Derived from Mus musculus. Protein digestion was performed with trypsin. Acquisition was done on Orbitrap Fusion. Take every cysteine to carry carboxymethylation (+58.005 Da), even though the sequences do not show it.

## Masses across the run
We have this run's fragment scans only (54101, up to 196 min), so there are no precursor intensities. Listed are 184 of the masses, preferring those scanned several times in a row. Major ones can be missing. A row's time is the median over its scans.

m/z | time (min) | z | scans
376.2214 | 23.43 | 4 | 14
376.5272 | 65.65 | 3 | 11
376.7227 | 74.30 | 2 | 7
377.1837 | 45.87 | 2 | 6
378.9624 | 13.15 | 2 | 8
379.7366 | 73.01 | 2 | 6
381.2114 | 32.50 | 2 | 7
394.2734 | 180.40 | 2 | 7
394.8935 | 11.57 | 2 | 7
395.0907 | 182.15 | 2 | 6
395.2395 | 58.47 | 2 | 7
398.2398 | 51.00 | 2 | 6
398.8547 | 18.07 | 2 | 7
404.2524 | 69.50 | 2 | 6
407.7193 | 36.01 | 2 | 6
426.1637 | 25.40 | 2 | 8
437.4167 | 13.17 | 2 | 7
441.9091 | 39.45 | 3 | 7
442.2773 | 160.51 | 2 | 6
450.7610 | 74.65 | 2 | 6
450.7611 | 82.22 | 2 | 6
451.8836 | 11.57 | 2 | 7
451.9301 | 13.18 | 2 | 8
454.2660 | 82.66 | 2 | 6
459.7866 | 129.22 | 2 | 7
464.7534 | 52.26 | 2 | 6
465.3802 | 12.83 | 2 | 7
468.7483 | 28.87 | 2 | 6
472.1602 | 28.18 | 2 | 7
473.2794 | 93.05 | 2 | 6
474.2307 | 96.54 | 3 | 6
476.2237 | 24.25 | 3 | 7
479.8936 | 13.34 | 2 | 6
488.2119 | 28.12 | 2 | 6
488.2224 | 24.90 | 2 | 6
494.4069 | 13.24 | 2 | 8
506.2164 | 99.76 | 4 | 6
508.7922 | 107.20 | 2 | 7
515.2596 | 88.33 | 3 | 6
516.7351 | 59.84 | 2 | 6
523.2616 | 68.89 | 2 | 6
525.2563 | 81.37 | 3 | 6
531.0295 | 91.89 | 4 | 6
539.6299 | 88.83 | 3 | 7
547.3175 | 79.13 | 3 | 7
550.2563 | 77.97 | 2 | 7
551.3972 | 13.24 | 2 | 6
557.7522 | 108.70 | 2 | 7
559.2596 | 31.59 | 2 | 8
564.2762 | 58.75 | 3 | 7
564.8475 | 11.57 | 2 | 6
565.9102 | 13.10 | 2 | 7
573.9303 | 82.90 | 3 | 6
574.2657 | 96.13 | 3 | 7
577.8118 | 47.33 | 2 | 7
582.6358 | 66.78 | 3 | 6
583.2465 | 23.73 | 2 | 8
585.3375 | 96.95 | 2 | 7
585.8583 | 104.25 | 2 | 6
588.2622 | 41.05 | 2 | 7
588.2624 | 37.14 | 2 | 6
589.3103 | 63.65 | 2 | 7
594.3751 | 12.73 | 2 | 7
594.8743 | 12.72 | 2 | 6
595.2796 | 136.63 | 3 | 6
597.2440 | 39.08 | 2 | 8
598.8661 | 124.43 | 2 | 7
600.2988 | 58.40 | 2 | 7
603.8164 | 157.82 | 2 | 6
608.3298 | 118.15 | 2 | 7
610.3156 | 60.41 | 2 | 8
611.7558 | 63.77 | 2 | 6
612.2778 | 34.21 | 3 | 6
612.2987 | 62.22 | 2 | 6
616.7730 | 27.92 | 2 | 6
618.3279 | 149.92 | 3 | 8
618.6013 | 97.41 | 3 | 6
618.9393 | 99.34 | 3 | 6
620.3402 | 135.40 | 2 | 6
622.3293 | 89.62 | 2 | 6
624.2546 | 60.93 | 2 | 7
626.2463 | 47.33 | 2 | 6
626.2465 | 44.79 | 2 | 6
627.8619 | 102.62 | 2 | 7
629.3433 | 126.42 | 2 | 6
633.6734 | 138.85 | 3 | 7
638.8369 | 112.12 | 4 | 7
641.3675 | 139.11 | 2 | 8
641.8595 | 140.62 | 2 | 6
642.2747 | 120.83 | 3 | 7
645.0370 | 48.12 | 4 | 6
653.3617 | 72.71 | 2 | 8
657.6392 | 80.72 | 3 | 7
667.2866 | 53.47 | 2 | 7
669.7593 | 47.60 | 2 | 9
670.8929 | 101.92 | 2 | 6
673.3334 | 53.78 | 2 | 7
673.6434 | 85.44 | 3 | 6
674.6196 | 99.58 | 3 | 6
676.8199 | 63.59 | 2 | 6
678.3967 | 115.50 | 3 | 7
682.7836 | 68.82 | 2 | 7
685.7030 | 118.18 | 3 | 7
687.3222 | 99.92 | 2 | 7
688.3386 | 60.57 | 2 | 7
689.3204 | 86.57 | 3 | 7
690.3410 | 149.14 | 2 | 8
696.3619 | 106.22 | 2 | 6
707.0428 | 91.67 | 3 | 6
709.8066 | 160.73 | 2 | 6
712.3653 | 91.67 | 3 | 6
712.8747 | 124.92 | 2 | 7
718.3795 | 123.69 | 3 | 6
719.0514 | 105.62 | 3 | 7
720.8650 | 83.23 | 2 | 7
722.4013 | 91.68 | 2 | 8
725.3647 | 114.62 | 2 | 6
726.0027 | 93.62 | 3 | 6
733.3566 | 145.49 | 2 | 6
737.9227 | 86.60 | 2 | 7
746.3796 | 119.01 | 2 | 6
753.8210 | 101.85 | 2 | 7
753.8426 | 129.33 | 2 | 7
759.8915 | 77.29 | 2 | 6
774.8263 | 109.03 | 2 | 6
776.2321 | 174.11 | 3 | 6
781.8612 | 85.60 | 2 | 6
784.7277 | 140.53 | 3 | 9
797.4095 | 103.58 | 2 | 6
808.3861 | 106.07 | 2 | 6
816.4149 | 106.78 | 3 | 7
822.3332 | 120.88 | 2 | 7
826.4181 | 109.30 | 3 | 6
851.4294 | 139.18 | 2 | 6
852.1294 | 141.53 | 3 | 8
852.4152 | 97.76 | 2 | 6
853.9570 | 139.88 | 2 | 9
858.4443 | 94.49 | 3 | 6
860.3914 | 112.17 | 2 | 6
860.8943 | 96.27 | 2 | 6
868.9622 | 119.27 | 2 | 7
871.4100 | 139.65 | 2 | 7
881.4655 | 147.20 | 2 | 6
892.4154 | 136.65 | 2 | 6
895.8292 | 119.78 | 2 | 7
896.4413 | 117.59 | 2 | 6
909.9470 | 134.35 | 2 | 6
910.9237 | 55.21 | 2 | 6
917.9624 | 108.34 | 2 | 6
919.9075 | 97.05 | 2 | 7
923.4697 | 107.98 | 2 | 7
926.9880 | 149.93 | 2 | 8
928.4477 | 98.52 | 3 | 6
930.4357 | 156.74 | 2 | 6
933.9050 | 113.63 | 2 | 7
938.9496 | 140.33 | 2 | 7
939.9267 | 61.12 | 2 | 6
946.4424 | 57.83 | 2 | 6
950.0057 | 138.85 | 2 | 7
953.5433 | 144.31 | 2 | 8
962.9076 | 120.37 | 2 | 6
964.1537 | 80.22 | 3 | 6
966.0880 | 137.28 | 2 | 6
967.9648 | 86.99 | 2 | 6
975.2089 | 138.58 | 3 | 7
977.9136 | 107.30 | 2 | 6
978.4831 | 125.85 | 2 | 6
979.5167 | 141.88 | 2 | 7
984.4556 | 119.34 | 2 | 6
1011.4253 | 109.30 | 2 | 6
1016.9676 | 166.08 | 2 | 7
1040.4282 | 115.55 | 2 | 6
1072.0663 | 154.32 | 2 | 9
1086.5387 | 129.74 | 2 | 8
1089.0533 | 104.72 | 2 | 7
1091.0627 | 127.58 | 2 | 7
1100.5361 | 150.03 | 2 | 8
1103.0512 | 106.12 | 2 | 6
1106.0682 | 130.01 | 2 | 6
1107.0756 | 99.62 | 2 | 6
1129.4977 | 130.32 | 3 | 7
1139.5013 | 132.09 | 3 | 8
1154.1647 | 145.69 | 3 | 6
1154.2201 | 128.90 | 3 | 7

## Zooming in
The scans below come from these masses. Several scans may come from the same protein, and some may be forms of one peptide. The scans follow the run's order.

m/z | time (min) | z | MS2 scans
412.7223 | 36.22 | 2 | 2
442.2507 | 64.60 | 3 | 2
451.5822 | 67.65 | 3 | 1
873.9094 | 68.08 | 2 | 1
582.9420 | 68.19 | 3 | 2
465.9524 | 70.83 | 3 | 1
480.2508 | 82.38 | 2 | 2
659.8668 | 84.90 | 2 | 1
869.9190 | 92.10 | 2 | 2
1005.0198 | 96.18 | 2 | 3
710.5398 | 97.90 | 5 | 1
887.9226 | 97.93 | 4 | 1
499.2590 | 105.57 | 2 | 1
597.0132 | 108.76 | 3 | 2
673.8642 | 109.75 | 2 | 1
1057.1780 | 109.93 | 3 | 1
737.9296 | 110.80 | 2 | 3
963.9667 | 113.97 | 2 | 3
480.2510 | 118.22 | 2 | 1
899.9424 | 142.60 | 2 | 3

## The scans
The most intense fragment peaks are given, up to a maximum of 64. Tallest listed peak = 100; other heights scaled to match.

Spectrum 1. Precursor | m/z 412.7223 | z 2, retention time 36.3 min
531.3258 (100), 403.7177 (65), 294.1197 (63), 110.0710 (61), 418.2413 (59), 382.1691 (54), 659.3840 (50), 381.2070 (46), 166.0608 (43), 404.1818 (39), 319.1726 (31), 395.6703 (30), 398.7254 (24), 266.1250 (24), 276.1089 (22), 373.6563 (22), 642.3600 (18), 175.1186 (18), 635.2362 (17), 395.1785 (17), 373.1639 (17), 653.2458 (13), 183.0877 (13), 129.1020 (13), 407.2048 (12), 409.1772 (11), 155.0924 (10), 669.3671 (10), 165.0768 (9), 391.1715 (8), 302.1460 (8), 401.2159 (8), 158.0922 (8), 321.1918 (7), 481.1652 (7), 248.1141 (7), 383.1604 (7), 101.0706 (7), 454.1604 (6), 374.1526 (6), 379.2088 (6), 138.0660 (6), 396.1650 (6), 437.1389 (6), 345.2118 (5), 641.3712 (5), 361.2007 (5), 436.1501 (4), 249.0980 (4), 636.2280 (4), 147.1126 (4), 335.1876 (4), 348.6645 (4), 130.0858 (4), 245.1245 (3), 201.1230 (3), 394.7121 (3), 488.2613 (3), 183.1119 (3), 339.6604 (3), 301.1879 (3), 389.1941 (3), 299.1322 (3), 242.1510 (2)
Fragment annotation:
y(1) 175.1186
y(3) 319.1726
y(4) 418.2413
y(5) 531.3258
y(6) 659.3840
b(1) 166.0608
b(2) 294.1197
b(3) 407.2048
y(1)-17 158.0922
y(2)-17 245.1245
y(3)-17 302.1460
y(4)-17 401.2159
y(6)-18 641.3712
y(6)-17 642.3600
y(6)-18^2 321.1918
b(2)-18 276.1089
b(3)-18 389.1941
b(4)-18 488.2613
a(1) 138.0660
a(2) 266.1250
a(3) 379.2088
precursor-18^2 403.7177
internal-QI 242.1510
Q immonium 101.0706
H immonium 110.0710
Potential peptides:
1. (+27.99)-HQIVGSR (confidence 90%)
Source protein: a variant or close relative of Basement membrane-specific heparan sulfate proteoglycan core protein (Hspg2, Q05793)

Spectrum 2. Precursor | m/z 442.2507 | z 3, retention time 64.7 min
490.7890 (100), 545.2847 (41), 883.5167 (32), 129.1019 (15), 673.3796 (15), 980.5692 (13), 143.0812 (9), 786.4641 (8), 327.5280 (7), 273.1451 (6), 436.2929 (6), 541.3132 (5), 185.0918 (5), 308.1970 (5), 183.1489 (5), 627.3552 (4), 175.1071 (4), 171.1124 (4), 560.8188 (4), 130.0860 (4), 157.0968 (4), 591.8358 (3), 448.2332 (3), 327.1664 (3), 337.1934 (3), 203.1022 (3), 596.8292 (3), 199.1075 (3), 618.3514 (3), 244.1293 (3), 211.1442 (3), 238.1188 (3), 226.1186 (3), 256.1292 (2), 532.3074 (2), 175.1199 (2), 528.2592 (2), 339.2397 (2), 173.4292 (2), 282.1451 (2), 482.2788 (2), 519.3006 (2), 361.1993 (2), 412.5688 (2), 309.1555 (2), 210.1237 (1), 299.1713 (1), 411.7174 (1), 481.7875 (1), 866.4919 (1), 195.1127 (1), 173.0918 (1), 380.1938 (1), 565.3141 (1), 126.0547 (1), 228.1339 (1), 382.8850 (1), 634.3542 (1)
Fragment annotation:
y(1) 175.1199
y(2) 361.1993
y(3) 448.2332
y(4) 545.2847
y(4)^2 273.1451
y(5) 673.3796
y(5)^2 337.1934
y(6) 786.4641
y(7) 883.5167
y(8) 980.5692
y(8)^2 490.7890
y(9)^2 541.3132
y(10)^2 591.8358
y(11)^2 627.3552
b(2) 143.0812
b(3) 244.1293
y(4)-17 528.2592
y(7)-17 866.4919
y(8)-18^2 481.7875
y(8)-17^2 482.2788
y(9)-18^2 532.3074
y(11)-18^2 618.3514
b(3)-18 226.1186
b(4)-18 327.1664
b(7)-18 634.3542
internal-PS-28 157.0968
internal-TP-28 171.1124
internal-AT 173.0918
internal-TT-28 175.1071
internal-PI-28 183.1489
internal-PS 185.0918
internal-PP 195.1127
internal-TP 199.1075
internal-TT 203.1022
internal-PI 211.1442
internal-PPI 308.1970
internal-PIK 339.2397
internal-PPIK 436.2929
Potential peptides:
1. AATTPPIKPSWR (confidence 99%)
Source protein: Gag-Pol polyprotein (A0A7S8ZXC7)

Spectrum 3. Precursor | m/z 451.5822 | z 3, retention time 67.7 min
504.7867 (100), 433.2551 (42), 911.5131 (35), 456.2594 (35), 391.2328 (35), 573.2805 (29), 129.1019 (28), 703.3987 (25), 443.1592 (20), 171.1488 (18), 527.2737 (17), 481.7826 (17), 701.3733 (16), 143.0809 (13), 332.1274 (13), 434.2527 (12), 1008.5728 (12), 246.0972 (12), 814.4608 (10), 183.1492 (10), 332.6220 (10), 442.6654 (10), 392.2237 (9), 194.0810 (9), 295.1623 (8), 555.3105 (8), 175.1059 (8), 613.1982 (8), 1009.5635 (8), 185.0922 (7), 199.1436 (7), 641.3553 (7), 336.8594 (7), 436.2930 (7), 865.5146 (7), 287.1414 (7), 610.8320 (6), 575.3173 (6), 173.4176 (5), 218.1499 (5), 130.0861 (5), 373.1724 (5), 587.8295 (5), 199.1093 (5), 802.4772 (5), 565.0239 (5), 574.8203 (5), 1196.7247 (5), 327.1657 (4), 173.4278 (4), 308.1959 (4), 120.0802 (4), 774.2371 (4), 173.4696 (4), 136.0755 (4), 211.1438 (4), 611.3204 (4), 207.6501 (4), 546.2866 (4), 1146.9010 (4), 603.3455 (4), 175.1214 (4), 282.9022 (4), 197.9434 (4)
Against scan 2, the neutral mass is about 27.99 Da heavier. The peaks in common include that scan's b(2) and y(1). Shifted by that mass, divided by the ion's charge: that scan's y(4) to 573.2805, y(4)^2 to 287.1414, y(5) to 701.3733, y(6) to 814.4608, y(7) to 911.5131.
Fragment annotation:
y(1) 175.1214
y(4) 573.2805
y(4)^2 287.1414
y(5) 701.3733
y(6) 814.4608
y(7) 911.5131
y(7)^2 456.2594
y(8) 1008.5728
y(8)^2 504.7867
y(9)^2 555.3105
y(11)^2 641.3553
b(2) 143.0809
b(4)-18 327.1657
internal-PPI 308.1959
internal-PPIK 436.2930
Potential peptides:
1. AATTPPIKPS(+27.99)WR (confidence 85%)
Source protein: Gag-Pol polyprotein (A0A7S8ZXC7)

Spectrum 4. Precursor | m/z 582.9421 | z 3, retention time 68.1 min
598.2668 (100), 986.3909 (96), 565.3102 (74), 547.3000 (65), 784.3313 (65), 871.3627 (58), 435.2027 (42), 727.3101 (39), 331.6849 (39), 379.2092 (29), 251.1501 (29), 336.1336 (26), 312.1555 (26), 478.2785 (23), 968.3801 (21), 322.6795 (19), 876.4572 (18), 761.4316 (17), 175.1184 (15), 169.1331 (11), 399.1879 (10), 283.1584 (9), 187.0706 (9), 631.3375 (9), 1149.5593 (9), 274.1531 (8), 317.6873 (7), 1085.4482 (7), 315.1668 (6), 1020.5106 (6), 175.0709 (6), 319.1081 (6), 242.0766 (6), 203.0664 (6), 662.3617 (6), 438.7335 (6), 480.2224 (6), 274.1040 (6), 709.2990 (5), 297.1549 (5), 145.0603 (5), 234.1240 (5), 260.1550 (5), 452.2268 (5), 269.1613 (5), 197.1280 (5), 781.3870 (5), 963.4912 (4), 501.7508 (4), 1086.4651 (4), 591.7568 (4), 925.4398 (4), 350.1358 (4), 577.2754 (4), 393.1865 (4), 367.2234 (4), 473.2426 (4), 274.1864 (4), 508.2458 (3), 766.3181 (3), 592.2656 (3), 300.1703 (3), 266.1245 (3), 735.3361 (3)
Fragment annotation:
y(1) 175.1184
y(2) 336.1336
y(3) 435.2027
y(4) 598.2668
y(5) 727.3101
y(6) 784.3313
y(7) 871.3627
y(8) 986.3909
y(9) 1085.4482
y(10)^2 591.7568
b(2) 251.1501
b(3) 379.2092
b(4) 478.2785
b(5) 565.3102
b(5)^2 283.1584
b(6) 662.3617
b(6)^2 331.6849
b(7) 761.4316
b(8) 876.4572
b(8)^2 438.7335
b(9) 963.4912
b(10) 1020.5106
b(11) 1149.5593
y(2)-17 319.1081
y(5)-18 709.2990
y(6)-18 766.3181
y(8)-18 968.3801
b(5)-18 547.3000
b(5)-18^2 274.1531
b(6)-18^2 322.6795
b(9)-18^2 473.2426
b(10)-18^2 501.7508
internal-SG 145.0603
internal-PV-28 169.1331
internal-DS-28 175.0709
internal-GE 187.0706
internal-PV 197.1280
internal-DS 203.0664
internal-HQ 266.1245
internal-SGE 274.1040
internal-QVS-18 297.1549
internal-PVD 312.1555
internal-QVS 315.1668
internal-GEY 350.1358
internal-SPVD 399.1879
internal-HQVS 452.2268
Potential peptides:
1. LHQVSPVDSGEYVCR (confidence 99%)
Source protein: a variant or close relative of Basement membrane-specific heparan sulfate proteoglycan core protein (Hspg2, Q05793)

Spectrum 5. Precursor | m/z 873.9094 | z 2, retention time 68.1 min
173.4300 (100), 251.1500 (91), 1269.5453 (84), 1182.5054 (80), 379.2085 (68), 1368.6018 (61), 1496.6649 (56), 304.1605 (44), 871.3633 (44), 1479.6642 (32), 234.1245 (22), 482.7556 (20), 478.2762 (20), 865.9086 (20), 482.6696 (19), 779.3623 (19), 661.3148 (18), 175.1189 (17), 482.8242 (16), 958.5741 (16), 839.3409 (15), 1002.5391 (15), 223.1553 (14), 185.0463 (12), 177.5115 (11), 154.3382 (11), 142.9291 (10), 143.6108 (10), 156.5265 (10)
The same neutral mass as scan 4, in a different charge state and at about the same time. Recurring here: scan 4's b(2), b(3), b(4), y(1) and y(7).
Fragment annotation:
y(1) 175.1189
y(7) 871.3633
y(10) 1182.5054
y(11) 1269.5453
y(12) 1368.6018
y(13) 1496.6649
b(2) 251.1500
b(3) 379.2085
b(4) 478.2762
a(2) 223.1553
Potential peptides:
1. LHQVSPVDSGEYVCR (confidence 90%)
Source protein: a variant or close relative of Basement membrane-specific heparan sulfate proteoglycan core protein (Hspg2, Q05793)

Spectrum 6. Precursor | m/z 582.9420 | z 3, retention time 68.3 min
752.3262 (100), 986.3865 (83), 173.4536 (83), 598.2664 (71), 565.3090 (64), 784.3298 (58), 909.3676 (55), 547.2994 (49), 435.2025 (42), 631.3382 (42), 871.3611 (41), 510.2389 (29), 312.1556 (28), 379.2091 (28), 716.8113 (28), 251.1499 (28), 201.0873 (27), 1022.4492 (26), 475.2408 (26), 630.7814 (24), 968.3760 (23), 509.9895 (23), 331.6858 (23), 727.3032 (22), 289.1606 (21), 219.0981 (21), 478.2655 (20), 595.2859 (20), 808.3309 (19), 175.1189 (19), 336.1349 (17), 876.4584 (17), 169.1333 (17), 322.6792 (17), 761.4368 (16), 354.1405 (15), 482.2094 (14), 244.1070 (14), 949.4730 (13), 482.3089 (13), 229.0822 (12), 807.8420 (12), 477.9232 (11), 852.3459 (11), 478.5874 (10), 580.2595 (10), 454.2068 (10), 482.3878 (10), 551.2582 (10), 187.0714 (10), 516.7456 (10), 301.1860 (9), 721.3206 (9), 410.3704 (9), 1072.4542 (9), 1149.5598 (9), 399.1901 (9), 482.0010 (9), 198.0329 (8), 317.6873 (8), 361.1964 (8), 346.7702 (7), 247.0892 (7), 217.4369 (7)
The same neutral mass as scan 5, in a different charge state and at about the same time. Shared peaks include scan 5's b(2), b(3), y(1) and y(7).
Fragment annotation:
y(1) 175.1189
y(2) 336.1349
y(3) 435.2025
y(4) 598.2664
y(5) 727.3032
y(6) 784.3298
y(7) 871.3611
y(8) 986.3865
b(2) 251.1499
b(3) 379.2091
b(5) 565.3090
b(6)^2 331.6858
b(7) 761.4368
b(8) 876.4584
b(11) 1149.5598
y(4)-18 580.2595
y(8)-18 968.3760
b(3)-18 361.1964
b(5)-18 547.2994
b(6)-18^2 322.6792
internal-GE 187.0714
internal-PVD 312.1556
internal-SPVD 399.1901
Potential peptides:
1. LHQVSPVDSGEYVCR (confidence 99%)
Source protein: a variant or close relative of Basement membrane-specific heparan sulfate proteoglycan core protein (Hspg2, Q05793)

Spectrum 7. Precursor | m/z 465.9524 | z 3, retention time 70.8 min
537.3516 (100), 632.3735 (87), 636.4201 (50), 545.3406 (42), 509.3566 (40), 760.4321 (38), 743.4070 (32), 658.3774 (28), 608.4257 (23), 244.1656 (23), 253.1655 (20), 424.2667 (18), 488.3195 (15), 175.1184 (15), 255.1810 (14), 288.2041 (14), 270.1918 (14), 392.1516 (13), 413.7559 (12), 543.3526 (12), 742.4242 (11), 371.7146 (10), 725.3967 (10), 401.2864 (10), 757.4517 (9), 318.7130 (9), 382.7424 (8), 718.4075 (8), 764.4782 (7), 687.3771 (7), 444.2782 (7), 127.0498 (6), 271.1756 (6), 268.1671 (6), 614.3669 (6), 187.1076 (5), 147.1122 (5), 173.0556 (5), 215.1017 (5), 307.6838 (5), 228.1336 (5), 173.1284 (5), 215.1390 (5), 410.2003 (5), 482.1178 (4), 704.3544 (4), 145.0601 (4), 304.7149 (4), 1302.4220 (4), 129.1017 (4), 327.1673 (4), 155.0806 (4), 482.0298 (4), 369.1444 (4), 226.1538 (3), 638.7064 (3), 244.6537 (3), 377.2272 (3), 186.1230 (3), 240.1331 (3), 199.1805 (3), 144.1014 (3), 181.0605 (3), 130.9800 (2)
Fragment annotation:
y(1) 175.1184
y(2) 288.2041
y(3) 401.2864
y(4) 488.3195
y(5) 545.3406
y(6) 632.3735
y(7) 760.4321
b(2) 270.1918
b(4) 424.2667
b(5) 537.3516
b(6) 636.4201
b(6)^2 318.7130
b(7) 764.4782
b(7)^2 382.7424
y(2)-17 271.1756
y(6)-18 614.3669
y(6)-18^2 307.6838
y(7)-18 742.4242
y(7)-17 743.4070
y(7)-18^2 371.7146
b(2)-17 253.1655
a(5) 509.3566
a(6) 608.4257
internal-SG-18 127.0498
internal-SG 145.0601
internal-PG 155.0806
internal-VQ 228.1336
internal-PGI 268.1671
Potential peptides:
1. LRPGIVQSGSIIR (confidence 99%)
Source protein: a variant or close relative of Basement membrane-specific heparan sulfate proteoglycan core protein (Hspg2, Q05793)

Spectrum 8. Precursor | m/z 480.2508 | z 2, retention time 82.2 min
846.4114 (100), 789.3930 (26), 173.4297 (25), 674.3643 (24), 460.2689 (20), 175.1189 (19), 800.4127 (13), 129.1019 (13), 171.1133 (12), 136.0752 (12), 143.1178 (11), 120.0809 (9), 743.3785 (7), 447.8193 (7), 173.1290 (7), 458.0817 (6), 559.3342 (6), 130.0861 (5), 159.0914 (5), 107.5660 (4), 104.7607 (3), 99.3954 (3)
Fragment annotation:
y(1) 175.1189
y(3) 460.2689
y(4) 559.3342
y(5) 674.3643
y(6) 789.3930
y(7) 846.4114
b(2) 171.1133
a(2) 143.1178
W immonium 159.0914
Potential peptides:
1. IGDS(+27.99)VWVR (confidence 90%)
Source protein: Gag-Pol polyprotein (A0A7S8ZXC7)

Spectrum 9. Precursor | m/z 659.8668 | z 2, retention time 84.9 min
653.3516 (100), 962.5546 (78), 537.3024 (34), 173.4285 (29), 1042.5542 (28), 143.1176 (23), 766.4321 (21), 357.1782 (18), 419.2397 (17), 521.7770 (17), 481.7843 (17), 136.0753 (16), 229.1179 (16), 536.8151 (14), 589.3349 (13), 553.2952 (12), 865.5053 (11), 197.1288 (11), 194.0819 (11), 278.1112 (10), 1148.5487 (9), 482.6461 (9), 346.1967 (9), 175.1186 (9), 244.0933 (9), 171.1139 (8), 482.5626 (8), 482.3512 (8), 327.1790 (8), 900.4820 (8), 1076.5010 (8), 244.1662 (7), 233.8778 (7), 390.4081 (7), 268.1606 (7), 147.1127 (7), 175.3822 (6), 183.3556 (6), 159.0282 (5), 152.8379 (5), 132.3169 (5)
Fragment annotation:
y(1) 175.1186
y(3) 419.2397
y(5) 653.3516
y(5)^2 327.1790
y(6) 766.4321
y(7) 865.5053
y(8) 962.5546
y(8)^2 481.7843
b(2) 229.1179
b(3) 357.1782
b(5) 553.2952
b(8) 900.4820
y(9)-17^2 537.3024
internal-PV 197.1288
internal-DQ 244.0933
Potential peptides:
1. LDQPVIPHPFR (confidence 99%)
Source protein: Gag-Pol polyprotein (A0A7S8ZXC7)

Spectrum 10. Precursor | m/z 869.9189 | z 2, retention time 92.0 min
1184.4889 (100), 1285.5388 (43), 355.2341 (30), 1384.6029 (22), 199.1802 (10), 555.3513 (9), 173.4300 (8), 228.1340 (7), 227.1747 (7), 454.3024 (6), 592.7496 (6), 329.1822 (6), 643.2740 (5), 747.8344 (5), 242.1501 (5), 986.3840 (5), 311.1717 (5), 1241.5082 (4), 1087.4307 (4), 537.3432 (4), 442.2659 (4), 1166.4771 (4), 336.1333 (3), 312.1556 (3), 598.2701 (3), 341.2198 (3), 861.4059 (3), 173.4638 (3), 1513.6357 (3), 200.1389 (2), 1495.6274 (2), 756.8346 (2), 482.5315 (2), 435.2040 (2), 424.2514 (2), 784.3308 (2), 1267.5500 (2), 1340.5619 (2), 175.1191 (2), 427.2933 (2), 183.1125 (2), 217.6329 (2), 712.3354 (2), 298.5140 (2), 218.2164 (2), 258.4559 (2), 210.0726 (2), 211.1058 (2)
Fragment annotation:
y(1) 175.1191
y(2) 336.1333
y(3) 435.2040
y(4) 598.2701
y(6) 784.3308
y(8) 986.3840
y(9) 1087.4307
y(10) 1184.4889
y(10)^2 592.7496
y(11) 1285.5388
y(11)^2 643.2740
y(12) 1384.6029
y(13)^2 756.8346
b(2) 227.1747
b(3) 355.2341
b(4) 454.3024
b(5) 555.3513
y(10)-18 1166.4771
y(13)-17 1495.6274
y(13)-18^2 747.8344
b(5)-18 537.3432
a(2) 199.1802
precursor-17^2 861.4059
internal-QV-28 200.1389
internal-QV 228.1340
internal-LQ 242.1501
internal-QVT-18 311.1717
internal-QVT 329.1822
internal-LQV 341.2198
internal-LQVT 442.2659
Potential peptides:
1. LLQVTPTDSGEYVCR (confidence 99%)
Source protein: a variant or close relative of Basement membrane-specific heparan sulfate proteoglycan core protein (Hspg2, Q05793)

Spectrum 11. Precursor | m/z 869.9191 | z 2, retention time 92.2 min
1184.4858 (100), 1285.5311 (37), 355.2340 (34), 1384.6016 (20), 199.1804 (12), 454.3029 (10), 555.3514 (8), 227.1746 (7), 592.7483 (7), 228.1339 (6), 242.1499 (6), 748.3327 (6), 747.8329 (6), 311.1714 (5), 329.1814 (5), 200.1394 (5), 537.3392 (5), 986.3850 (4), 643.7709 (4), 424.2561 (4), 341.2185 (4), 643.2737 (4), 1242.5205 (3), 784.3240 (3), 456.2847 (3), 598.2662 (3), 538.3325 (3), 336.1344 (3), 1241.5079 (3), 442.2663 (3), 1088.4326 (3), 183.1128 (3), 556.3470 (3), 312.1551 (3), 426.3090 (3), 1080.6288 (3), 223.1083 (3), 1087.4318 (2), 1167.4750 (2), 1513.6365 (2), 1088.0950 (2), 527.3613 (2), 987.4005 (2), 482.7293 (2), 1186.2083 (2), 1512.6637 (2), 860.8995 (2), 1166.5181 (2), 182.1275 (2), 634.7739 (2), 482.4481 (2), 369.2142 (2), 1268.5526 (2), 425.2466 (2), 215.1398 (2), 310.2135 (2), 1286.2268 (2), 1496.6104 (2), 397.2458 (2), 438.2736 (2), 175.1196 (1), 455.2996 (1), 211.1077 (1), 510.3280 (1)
Same precursor as scan 10 and at about the same time. The peaks in common include scan 10's y(6), y(8), y(9), y(10), y(10)^2, y(11), y(11)^2 and y(12).
Fragment annotation:
y(1) 175.1196
y(2) 336.1344
y(4) 598.2662
y(6) 784.3240
y(8) 986.3850
y(9) 1087.4318
y(10) 1184.4858
y(10)^2 592.7483
y(11) 1285.5311
y(11)^2 643.2737
y(12) 1384.6016
y(13) 1512.6637
b(2) 227.1746
b(3) 355.2340
b(4) 454.3029
b(5) 555.3514
y(10)-17 1167.4750
y(13)-18^2 747.8329
y(13)-17^2 748.3327
b(5)-18 537.3392
b(5)-17 538.3325
a(2) 199.1804
a(4) 426.3090
precursor-18^2 860.8995
internal-QV-28 200.1394
internal-QV 228.1339
internal-LQ 242.1499
internal-QVT-18 311.1714
internal-QVT 329.1814
internal-LQV 341.2185
internal-LQVT 442.2663
y(11)^2 13C 643.7709
y(9) 13C 1088.4326
Potential peptides:
1. LLQVTPTDSGEYVCR (confidence 99%)
Source protein: a variant or close relative of Basement membrane-specific heparan sulfate proteoglycan core protein (Hspg2, Q05793)

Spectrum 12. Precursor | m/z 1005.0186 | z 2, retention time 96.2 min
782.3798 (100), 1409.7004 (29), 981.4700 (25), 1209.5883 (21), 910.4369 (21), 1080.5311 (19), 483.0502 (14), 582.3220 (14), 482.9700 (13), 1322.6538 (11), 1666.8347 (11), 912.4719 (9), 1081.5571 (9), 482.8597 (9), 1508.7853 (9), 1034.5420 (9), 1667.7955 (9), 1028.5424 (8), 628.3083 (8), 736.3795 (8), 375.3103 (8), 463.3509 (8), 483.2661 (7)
Fragment annotation:
y(6) 628.3083
y(8) 782.3798
y(9) 910.4369
y(10) 981.4700
y(11) 1080.5311
y(12) 1209.5883
y(13) 1322.6538
y(14) 1409.7004
y(15) 1508.7853
y(17) 1666.8347
b(11) 1028.5424
b(7)-18 582.3220
Potential peptides:
1. AASISAVSLEVAQPGPS(+27.99)SGPR (confidence 45%)
2. AASISAVSLEVAQPGPSS(+27.99)GPR (confidence 45%)
Source protein: a variant or close relative of Basement membrane-specific heparan sulfate proteoglycan core protein (Hspg2, Q05793)

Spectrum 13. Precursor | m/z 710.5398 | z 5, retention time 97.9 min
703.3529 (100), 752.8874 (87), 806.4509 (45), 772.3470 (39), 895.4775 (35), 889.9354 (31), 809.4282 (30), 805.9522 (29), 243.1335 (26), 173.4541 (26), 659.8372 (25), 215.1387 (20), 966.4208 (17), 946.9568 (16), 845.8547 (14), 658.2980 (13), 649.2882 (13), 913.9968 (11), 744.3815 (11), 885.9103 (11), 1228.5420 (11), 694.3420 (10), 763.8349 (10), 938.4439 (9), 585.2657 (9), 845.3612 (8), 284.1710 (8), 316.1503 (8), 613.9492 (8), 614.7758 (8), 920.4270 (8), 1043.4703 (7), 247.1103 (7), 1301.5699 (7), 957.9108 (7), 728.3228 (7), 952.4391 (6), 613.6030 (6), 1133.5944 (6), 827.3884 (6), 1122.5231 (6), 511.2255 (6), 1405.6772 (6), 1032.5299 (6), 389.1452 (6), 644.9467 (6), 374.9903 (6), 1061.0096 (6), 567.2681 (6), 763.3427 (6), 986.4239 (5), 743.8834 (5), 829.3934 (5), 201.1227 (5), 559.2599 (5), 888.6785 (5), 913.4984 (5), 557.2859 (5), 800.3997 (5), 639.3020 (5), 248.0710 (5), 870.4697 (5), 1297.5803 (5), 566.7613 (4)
Fragment annotation:
y(2) 284.1710
y(4) 557.2859
y(7) 895.4775
y(8) 1032.5299
y(9) 1133.5944
y(11)^2 659.8372
y(12)^2 703.3529
y(13)^2 752.8874
y(14)^2 809.4282
y(15)^2 889.9354
y(16)^2 946.9568
y(18)^2 1061.0096
b(2) 243.1335
b(7) 728.3228
b(8) 827.3884
b(10) 1043.4703
b(12) 1228.5420
b(12)^2 614.7758
b(13)^2 658.2980
b(15)^2 772.3470
b(17)^2 885.9103
b(18)^2 966.4208
y(12)-18^2 694.3420
y(13)-18^2 743.8834
y(16)-17^2 938.4439
b(13)-18^2 649.2882
b(15)-18^2 763.3427
b(15)-17^2 763.8349
b(18)-17^2 957.9108
a(2) 215.1387
internal-SL 201.1227
internal-VSE 316.1503
Potential peptides:
1. IESSSSHVSEGQSLDLNCLVSGQTHPQISWHK (confidence 99%)
Source protein: a variant or close relative of Basement membrane-specific heparan sulfate proteoglycan core protein (Hspg2, Q05793)

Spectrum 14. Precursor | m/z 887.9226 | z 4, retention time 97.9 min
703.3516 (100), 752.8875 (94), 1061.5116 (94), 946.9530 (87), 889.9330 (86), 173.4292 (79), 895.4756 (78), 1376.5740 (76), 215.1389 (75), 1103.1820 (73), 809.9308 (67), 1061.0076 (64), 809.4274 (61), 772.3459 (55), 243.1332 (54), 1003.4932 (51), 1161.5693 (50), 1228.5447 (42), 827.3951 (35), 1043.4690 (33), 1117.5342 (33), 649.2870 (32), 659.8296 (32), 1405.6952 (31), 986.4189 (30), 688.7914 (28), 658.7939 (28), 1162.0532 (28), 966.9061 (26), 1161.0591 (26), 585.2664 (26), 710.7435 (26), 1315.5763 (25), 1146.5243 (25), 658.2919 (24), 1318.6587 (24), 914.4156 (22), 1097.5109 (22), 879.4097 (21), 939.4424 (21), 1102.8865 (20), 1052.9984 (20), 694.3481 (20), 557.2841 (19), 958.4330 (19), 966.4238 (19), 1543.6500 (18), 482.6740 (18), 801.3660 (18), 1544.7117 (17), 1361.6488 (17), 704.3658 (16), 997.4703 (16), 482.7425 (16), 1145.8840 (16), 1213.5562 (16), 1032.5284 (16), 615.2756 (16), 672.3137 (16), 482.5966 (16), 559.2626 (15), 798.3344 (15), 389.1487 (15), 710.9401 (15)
Same neutral mass as scan 13, in a different charge state and at about the same time. Shared peaks include that scan's y(8), y(11)^2, y(12)^2, y(13)^2, y(14)^2, y(15)^2, y(16)^2 and y(18)^2.
Fragment annotation:
y(4) 557.2841
y(7) 895.4756
y(8) 1032.5284
y(11) 1318.6587
y(11)^2 659.8296
y(12) 1405.6952
y(12)^2 703.3516
y(13)^2 752.8875
y(14)^2 809.4274
y(15)^2 889.9330
y(16)^2 946.9530
y(17)^2 1003.4932
y(18)^2 1061.0076
y(19)^2 1117.5342
y(20)^2 1161.0591
y(24)^2 1361.6488
y(31)^3 1145.8840
b(2) 243.1332
b(8) 827.3951
b(9) 914.4156
b(10) 1043.4690
b(12) 1228.5447
b(13) 1315.5763
b(13)^2 658.2919
b(15)^2 772.3459
b(18)^2 966.4238
y(12)-18^2 694.3481
b(13)-18^2 649.2870
a(2) 215.1389
internal-LNC 389.1487
b(13)^2 13C 658.7939
y(14)^2 13C 809.9308
y(18)^2 13C 1061.5116
y(20)^2 13C 1161.5693
Potential peptides:
1. IESSSSHVSEGQSLDLNCLVSGQTHPQISWHK (confidence 99%)
Source protein: a variant or close relative of Basement membrane-specific heparan sulfate proteoglycan core protein (Hspg2, Q05793)

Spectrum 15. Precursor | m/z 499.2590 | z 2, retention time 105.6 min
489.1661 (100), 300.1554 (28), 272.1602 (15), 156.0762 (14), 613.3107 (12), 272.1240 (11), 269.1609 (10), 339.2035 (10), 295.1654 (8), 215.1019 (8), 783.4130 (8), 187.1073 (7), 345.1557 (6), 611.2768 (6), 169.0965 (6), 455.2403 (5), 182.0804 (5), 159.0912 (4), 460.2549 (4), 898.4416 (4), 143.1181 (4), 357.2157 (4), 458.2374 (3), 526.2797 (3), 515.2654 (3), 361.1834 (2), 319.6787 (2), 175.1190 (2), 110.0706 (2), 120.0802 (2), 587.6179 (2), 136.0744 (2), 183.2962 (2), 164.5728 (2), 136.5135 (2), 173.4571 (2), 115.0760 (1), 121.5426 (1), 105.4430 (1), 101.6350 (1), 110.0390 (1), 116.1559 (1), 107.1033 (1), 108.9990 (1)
Fragment annotation:
y(1) 156.0762
y(2) 269.1609
y(3) 455.2403
y(4) 526.2797
y(5) 613.3107
y(7) 783.4130
y(8) 898.4416
b(2) 215.1019
b(3) 272.1240
a(2) 187.1073
internal-ISA 272.1602
internal-SAW 345.1557
internal-ISAW 458.2374
H immonium 110.0706
W immonium 159.0912
Potential peptides:
1. VDGISAWIH (confidence 99%)
Source protein: Gag-Pol polyprotein (A0A7S8ZXC7)

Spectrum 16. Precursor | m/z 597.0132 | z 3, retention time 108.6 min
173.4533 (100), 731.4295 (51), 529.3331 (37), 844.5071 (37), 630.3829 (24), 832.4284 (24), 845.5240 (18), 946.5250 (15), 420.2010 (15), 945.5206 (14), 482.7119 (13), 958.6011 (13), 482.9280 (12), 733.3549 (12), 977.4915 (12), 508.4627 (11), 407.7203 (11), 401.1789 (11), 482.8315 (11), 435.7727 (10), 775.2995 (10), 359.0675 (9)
Fragment annotation:
y(5) 529.3331
y(6) 630.3829
y(7) 731.4295
y(8) 844.5071
b(6) 733.3549
b(7) 832.4284
b(8) 945.5206
b(7)-18^2 407.7203
b(8) 13C 946.5250
Potential peptides:
1. WKGPYTVLLTTPTALK (confidence 90%)
Source protein: Gag-Pol polyprotein (A0A7S8ZXC7)

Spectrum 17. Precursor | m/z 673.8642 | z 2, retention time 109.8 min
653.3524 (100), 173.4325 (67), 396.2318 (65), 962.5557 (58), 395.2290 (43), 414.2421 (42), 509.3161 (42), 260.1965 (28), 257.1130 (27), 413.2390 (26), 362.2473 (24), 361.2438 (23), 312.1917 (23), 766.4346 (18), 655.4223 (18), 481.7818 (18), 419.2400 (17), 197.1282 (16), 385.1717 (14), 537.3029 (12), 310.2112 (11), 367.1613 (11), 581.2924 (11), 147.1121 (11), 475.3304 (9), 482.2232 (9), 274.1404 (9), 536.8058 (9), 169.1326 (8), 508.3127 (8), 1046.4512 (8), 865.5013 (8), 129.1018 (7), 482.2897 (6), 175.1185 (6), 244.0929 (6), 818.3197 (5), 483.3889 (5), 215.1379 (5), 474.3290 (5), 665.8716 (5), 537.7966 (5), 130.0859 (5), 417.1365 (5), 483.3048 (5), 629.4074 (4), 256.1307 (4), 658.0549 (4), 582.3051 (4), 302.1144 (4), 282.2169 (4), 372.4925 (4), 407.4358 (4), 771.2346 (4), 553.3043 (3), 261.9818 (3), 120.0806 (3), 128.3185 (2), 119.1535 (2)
Compared with scan 9, this peptide measures about 27.99 Da heavier. Recurring here: that scan's y(1), y(3), y(5), y(6), y(7), y(8) and y(8)^2. Moved by the same mass: that scan's b(2) to 257.1130, b(3) to 385.1717, b(5) to 581.2924.
Fragment annotation:
y(1) 175.1185
y(3) 419.2400
y(5) 653.3524
y(6) 766.4346
y(7) 865.5013
y(8) 962.5557
y(8)^2 481.7818
b(2) 257.1130
b(3) 385.1717
b(4) 482.2232
b(5) 581.2924
y(9)-17^2 537.3029
b(3)-18 367.1613
internal-PVI 310.2112
F immonium 120.0806
Potential peptides:
1. (+27.99)-LDQPVIPHPFR (confidence 80%)
Source protein: Gag-Pol polyprotein (A0A7S8ZXC7), if the peptide is right

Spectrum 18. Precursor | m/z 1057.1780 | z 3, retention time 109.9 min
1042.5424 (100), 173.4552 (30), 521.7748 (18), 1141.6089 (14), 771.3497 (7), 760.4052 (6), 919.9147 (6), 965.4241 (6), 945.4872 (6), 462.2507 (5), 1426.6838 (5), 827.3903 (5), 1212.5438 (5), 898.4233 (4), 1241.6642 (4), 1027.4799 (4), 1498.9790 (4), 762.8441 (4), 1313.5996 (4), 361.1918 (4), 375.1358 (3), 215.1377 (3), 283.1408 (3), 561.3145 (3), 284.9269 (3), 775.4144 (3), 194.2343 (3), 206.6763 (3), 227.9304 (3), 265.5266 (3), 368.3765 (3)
Fragment annotation:
y(2) 361.1918
y(3) 462.2507
y(4) 561.3145
y(6) 760.4052
y(8) 945.4872
y(9) 1042.5424
y(9)^2 521.7748
y(10) 1141.6089
b(8) 827.3903
b(9) 898.4233
b(10) 1027.4799
b(12) 1212.5438
b(13) 1313.5996
b(14) 1426.6838
b(15)^2 771.3497
b(18)^2 965.4241
b(15)-17^2 762.8441
a(2) 215.1377
internal-PGQ 283.1408
internal-NCV 375.1358
Potential peptides:
1. IESSSSHVAEGQTLDLNCVVPGQAQVTWR (confidence 99%)
Source protein: a variant or close relative of Basement membrane-specific heparan sulfate proteoglycan core protein (Hspg2, Q05793)

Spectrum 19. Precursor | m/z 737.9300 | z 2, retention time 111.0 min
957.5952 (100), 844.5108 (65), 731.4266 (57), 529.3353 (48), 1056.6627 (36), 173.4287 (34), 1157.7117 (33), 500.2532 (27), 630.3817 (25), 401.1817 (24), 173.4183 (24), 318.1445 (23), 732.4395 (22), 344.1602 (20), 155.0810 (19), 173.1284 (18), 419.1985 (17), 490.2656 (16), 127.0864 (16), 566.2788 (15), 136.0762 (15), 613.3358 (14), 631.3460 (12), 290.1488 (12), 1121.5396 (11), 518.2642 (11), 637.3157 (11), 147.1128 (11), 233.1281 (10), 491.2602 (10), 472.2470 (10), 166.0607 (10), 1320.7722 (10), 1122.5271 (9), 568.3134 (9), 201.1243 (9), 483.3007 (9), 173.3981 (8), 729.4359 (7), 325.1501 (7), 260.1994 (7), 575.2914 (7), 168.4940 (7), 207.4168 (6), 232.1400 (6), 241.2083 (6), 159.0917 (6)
Relative to scan 16, the neutral mass is about 314.17 Da lighter. Shared peaks include that scan's y(5), y(6), y(7) and y(8). Shifted by that mass: that scan's b(7) to 518.2642 (b(5) here), b(8) to 631.3460 (b(6) here).
Fragment annotation:
y(1) 147.1128
y(2) 260.1994
y(5) 529.3353
y(6) 630.3817
y(7) 731.4266
y(8) 844.5108
y(9) 957.5952
y(10) 1056.6627
y(11) 1157.7117
y(12) 1320.7722
b(2) 155.0810
b(3) 318.1445
b(4) 419.1985
b(5) 518.2642
b(6) 631.3460
b(4)-18 401.1817
b(5)-18 500.2532
b(6)-18 613.3358
a(2) 127.0864
a(3) 290.1488
a(5) 490.2656
internal-TV-28 173.1284
internal-TV 201.1243
Y immonium 136.0762
Potential peptides:
1. GPYTVLLTTPTALK (confidence 99%)
Source protein: Gag-Pol polyprotein (A0A7S8ZXC7)

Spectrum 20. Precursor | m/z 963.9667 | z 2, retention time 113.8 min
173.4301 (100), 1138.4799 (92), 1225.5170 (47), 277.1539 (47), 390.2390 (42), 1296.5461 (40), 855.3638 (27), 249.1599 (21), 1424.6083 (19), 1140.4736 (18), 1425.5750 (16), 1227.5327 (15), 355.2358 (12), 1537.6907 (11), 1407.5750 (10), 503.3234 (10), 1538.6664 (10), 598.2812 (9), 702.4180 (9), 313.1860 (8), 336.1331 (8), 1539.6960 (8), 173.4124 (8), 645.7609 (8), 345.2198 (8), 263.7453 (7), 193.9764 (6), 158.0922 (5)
Fragment annotation:
y(2) 336.1331
y(7) 855.3638
y(10) 1138.4799
y(11) 1225.5170
y(12) 1296.5461
y(13) 1424.6083
y(14) 1537.6907
b(2) 277.1539
b(3) 390.2390
b(4) 503.3234
b(6) 702.4180
y(1)-17 158.0922
y(13)-17 1407.5750
a(2) 249.1599
internal-LQA 313.1860
internal-ILQ 355.2358
Potential peptides:
1. LYILQASPADAGEYVCR (confidence 99%)
Source protein: a variant or close relative of Basement membrane-specific heparan sulfate proteoglycan core protein (Hspg2, Q05793)

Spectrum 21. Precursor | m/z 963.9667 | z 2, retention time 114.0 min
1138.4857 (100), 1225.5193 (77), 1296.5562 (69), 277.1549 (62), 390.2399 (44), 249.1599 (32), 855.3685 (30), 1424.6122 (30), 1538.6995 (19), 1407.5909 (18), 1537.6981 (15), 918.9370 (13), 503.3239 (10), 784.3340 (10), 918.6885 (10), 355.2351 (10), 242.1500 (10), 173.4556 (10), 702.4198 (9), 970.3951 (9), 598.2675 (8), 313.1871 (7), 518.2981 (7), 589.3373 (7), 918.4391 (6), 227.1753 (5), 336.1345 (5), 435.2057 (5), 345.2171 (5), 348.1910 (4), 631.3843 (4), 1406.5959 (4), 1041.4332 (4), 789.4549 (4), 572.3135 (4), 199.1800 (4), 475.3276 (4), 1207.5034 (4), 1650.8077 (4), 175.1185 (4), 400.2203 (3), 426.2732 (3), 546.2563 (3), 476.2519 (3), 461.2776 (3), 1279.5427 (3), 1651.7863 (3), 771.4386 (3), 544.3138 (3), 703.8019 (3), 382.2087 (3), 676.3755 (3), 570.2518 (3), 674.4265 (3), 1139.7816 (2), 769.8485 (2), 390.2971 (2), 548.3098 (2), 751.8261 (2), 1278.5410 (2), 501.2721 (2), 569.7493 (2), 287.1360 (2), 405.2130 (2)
Same precursor as scan 20 and at about the same time. The peaks in common include scan 20's b(6), y(2), y(7), y(10), y(11), y(12), y(13) and y(14).
Fragment annotation:
y(1) 175.1185
y(2) 336.1345
y(3) 435.2057
y(4) 598.2675
y(6) 784.3340
y(7) 855.3685
y(8) 970.3951
y(9) 1041.4332
y(10) 1138.4857
y(10)^2 569.7493
y(11) 1225.5193
y(12) 1296.5562
y(13) 1424.6122
y(14) 1537.6981
b(2) 277.1549
b(3) 390.2399
b(4) 503.3239
b(5) 631.3843
b(6) 702.4198
b(7) 789.4549
y(11)-18 1207.5034
y(12)-18 1278.5410
y(13)-18 1406.5959
y(13)-17 1407.5909
y(13)-18^2 703.8019
b(7)-18 771.4386
a(2) 249.1599
a(4) 475.3276
a(6) 674.4265
internal-IL-28 199.1800
internal-IL 227.1753
internal-LQ 242.1500
internal-QAS 287.1360
internal-LQA 313.1871
internal-ILQ 355.2351
internal-LQAS 400.2203
internal-ILQA 426.2732
internal-YILQ 518.2981
y(10)^2 13C 570.2518
y(12)-18 13C 1279.5427
y(14) 13C 1538.6995
Potential peptides:
1. LYILQASPADAGEYVCR (confidence 99%)
Source protein: a variant or close relative of Basement membrane-specific heparan sulfate proteoglycan core protein (Hspg2, Q05793)

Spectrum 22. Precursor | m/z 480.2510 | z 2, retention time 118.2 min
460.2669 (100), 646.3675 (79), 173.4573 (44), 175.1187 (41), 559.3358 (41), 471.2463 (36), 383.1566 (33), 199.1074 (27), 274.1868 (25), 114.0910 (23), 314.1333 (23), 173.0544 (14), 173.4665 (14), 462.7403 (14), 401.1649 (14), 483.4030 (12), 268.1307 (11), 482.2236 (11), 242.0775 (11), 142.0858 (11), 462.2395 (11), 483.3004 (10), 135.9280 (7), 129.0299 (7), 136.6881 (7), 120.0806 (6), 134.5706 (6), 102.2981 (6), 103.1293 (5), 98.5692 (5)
The same precursor as scan 8, but 36 min later. A modification may sit on another residue here, which would move the fragments between the two sites. Shared peaks include scan 8's y(1), y(3) and y(4).
Fragment annotation:
y(1) 175.1187
y(2) 274.1868
y(3) 460.2669
y(4) 559.3358
y(5) 646.3675
b(1) 142.0858
b(2) 199.1074
b(3) 314.1333
b(4) 401.1649
b(4)-18 383.1566
b(5)-18 482.2236
a(1) 114.0910
precursor-18^2 471.2463
internal-GD 173.0544
Potential peptides:
1. (+27.99)-IGDSVWVR (confidence 90%)
Source protein: Gag-Pol polyprotein (A0A7S8ZXC7)

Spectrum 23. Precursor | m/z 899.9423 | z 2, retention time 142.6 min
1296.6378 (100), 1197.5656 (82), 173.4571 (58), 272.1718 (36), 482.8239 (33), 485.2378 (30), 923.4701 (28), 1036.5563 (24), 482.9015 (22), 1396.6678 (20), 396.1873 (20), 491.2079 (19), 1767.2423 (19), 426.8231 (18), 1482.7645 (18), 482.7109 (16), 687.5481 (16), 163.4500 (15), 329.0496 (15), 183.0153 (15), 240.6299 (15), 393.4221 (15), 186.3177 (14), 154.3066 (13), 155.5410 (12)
Fragment annotation:
y(2) 272.1718
y(7) 923.4701
y(8) 1036.5563
y(9) 1197.5656
y(10) 1296.6378
b(6)-18 485.2378
Potential peptides:
1. SGTASVVCLLNNFYPR (confidence 90%)
Source protein: Anti-lox-1 15C4 light chain (A0A097PUG4)

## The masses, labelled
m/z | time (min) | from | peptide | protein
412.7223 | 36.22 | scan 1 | (+27.99)-HQIVGSR | a variant or close relative of Hspg2
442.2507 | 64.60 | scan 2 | AATTPPIKPSWR | Gag-Pol polyprotein (A0A7S8ZXC7)
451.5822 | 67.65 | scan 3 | AATTPPIKPS(+27.99)WR | Gag-Pol polyprotein (A0A7S8ZXC7)
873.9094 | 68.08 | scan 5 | LHQVSPVDSGEYVCR | a variant or close relative of Hspg2
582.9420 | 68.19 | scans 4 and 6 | LHQVSPVDSGEYVCR | a variant or close relative of Hspg2
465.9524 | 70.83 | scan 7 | LRPGIVQSGSIIR | a variant or close relative of Hspg2
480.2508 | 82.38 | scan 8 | IGDS(+27.99)VWVR | Gag-Pol polyprotein (A0A7S8ZXC7)
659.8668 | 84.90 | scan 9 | LDQPVIPHPFR | Gag-Pol polyprotein (A0A7S8ZXC7)
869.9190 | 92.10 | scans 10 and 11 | LLQVTPTDSGEYVCR | a variant or close relative of Hspg2
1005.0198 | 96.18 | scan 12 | AASISAVSLEVAQPGPS(+27.99)SGPR (site uncertain) | a variant or close relative of Hspg2
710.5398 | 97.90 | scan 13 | IESSSSHVSEGQSLDLNCLVSGQTHPQISWHK | a variant or close relative of Hspg2
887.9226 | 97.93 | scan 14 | IESSSSHVSEGQSLDLNCLVSGQTHPQISWHK | a variant or close relative of Hspg2
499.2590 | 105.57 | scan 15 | VDGISAWIH | Gag-Pol polyprotein (A0A7S8ZXC7)
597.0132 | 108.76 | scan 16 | WKGPYTVLLTTPTALK | Gag-Pol polyprotein (A0A7S8ZXC7)
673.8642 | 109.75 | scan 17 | (+27.99)-LDQPVIPHPFR (uncertain) | Gag-Pol polyprotein (A0A7S8ZXC7), if the peptide is right
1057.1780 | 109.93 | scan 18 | IESSSSHVAEGQTLDLNCVVPGQAQVTWR | a variant or close relative of Hspg2
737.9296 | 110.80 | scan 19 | GPYTVLLTTPTALK | Gag-Pol polyprotein (A0A7S8ZXC7)
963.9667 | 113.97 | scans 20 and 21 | LYILQASPADAGEYVCR | a variant or close relative of Hspg2
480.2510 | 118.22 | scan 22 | (+27.99)-IGDSVWVR | Gag-Pol polyprotein (A0A7S8ZXC7)
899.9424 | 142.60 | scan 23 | SGTASVVCLLNNFYPR | Anti-lox-1 15C4 light chain (A0A097PUG4)

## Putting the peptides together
- Scans 1, 4, 5, 6, 7, 10, 11, 12, 13, 14, 18, 20 and 21: 8 peptides of Basement membrane-specific heparan sulfate proteoglycan core protein (Hspg2, Q05793) or of its close relatives.
- Scans 2, 3, 8, 9, 15, 16, 19 and 22: 6 peptides of Gag-Pol polyprotein (A0A7S8ZXC7). These scans cover residues 1647-1665, 1676-1700 and 1706-1717 of its 1734 residues. Scan 17 may belong here too.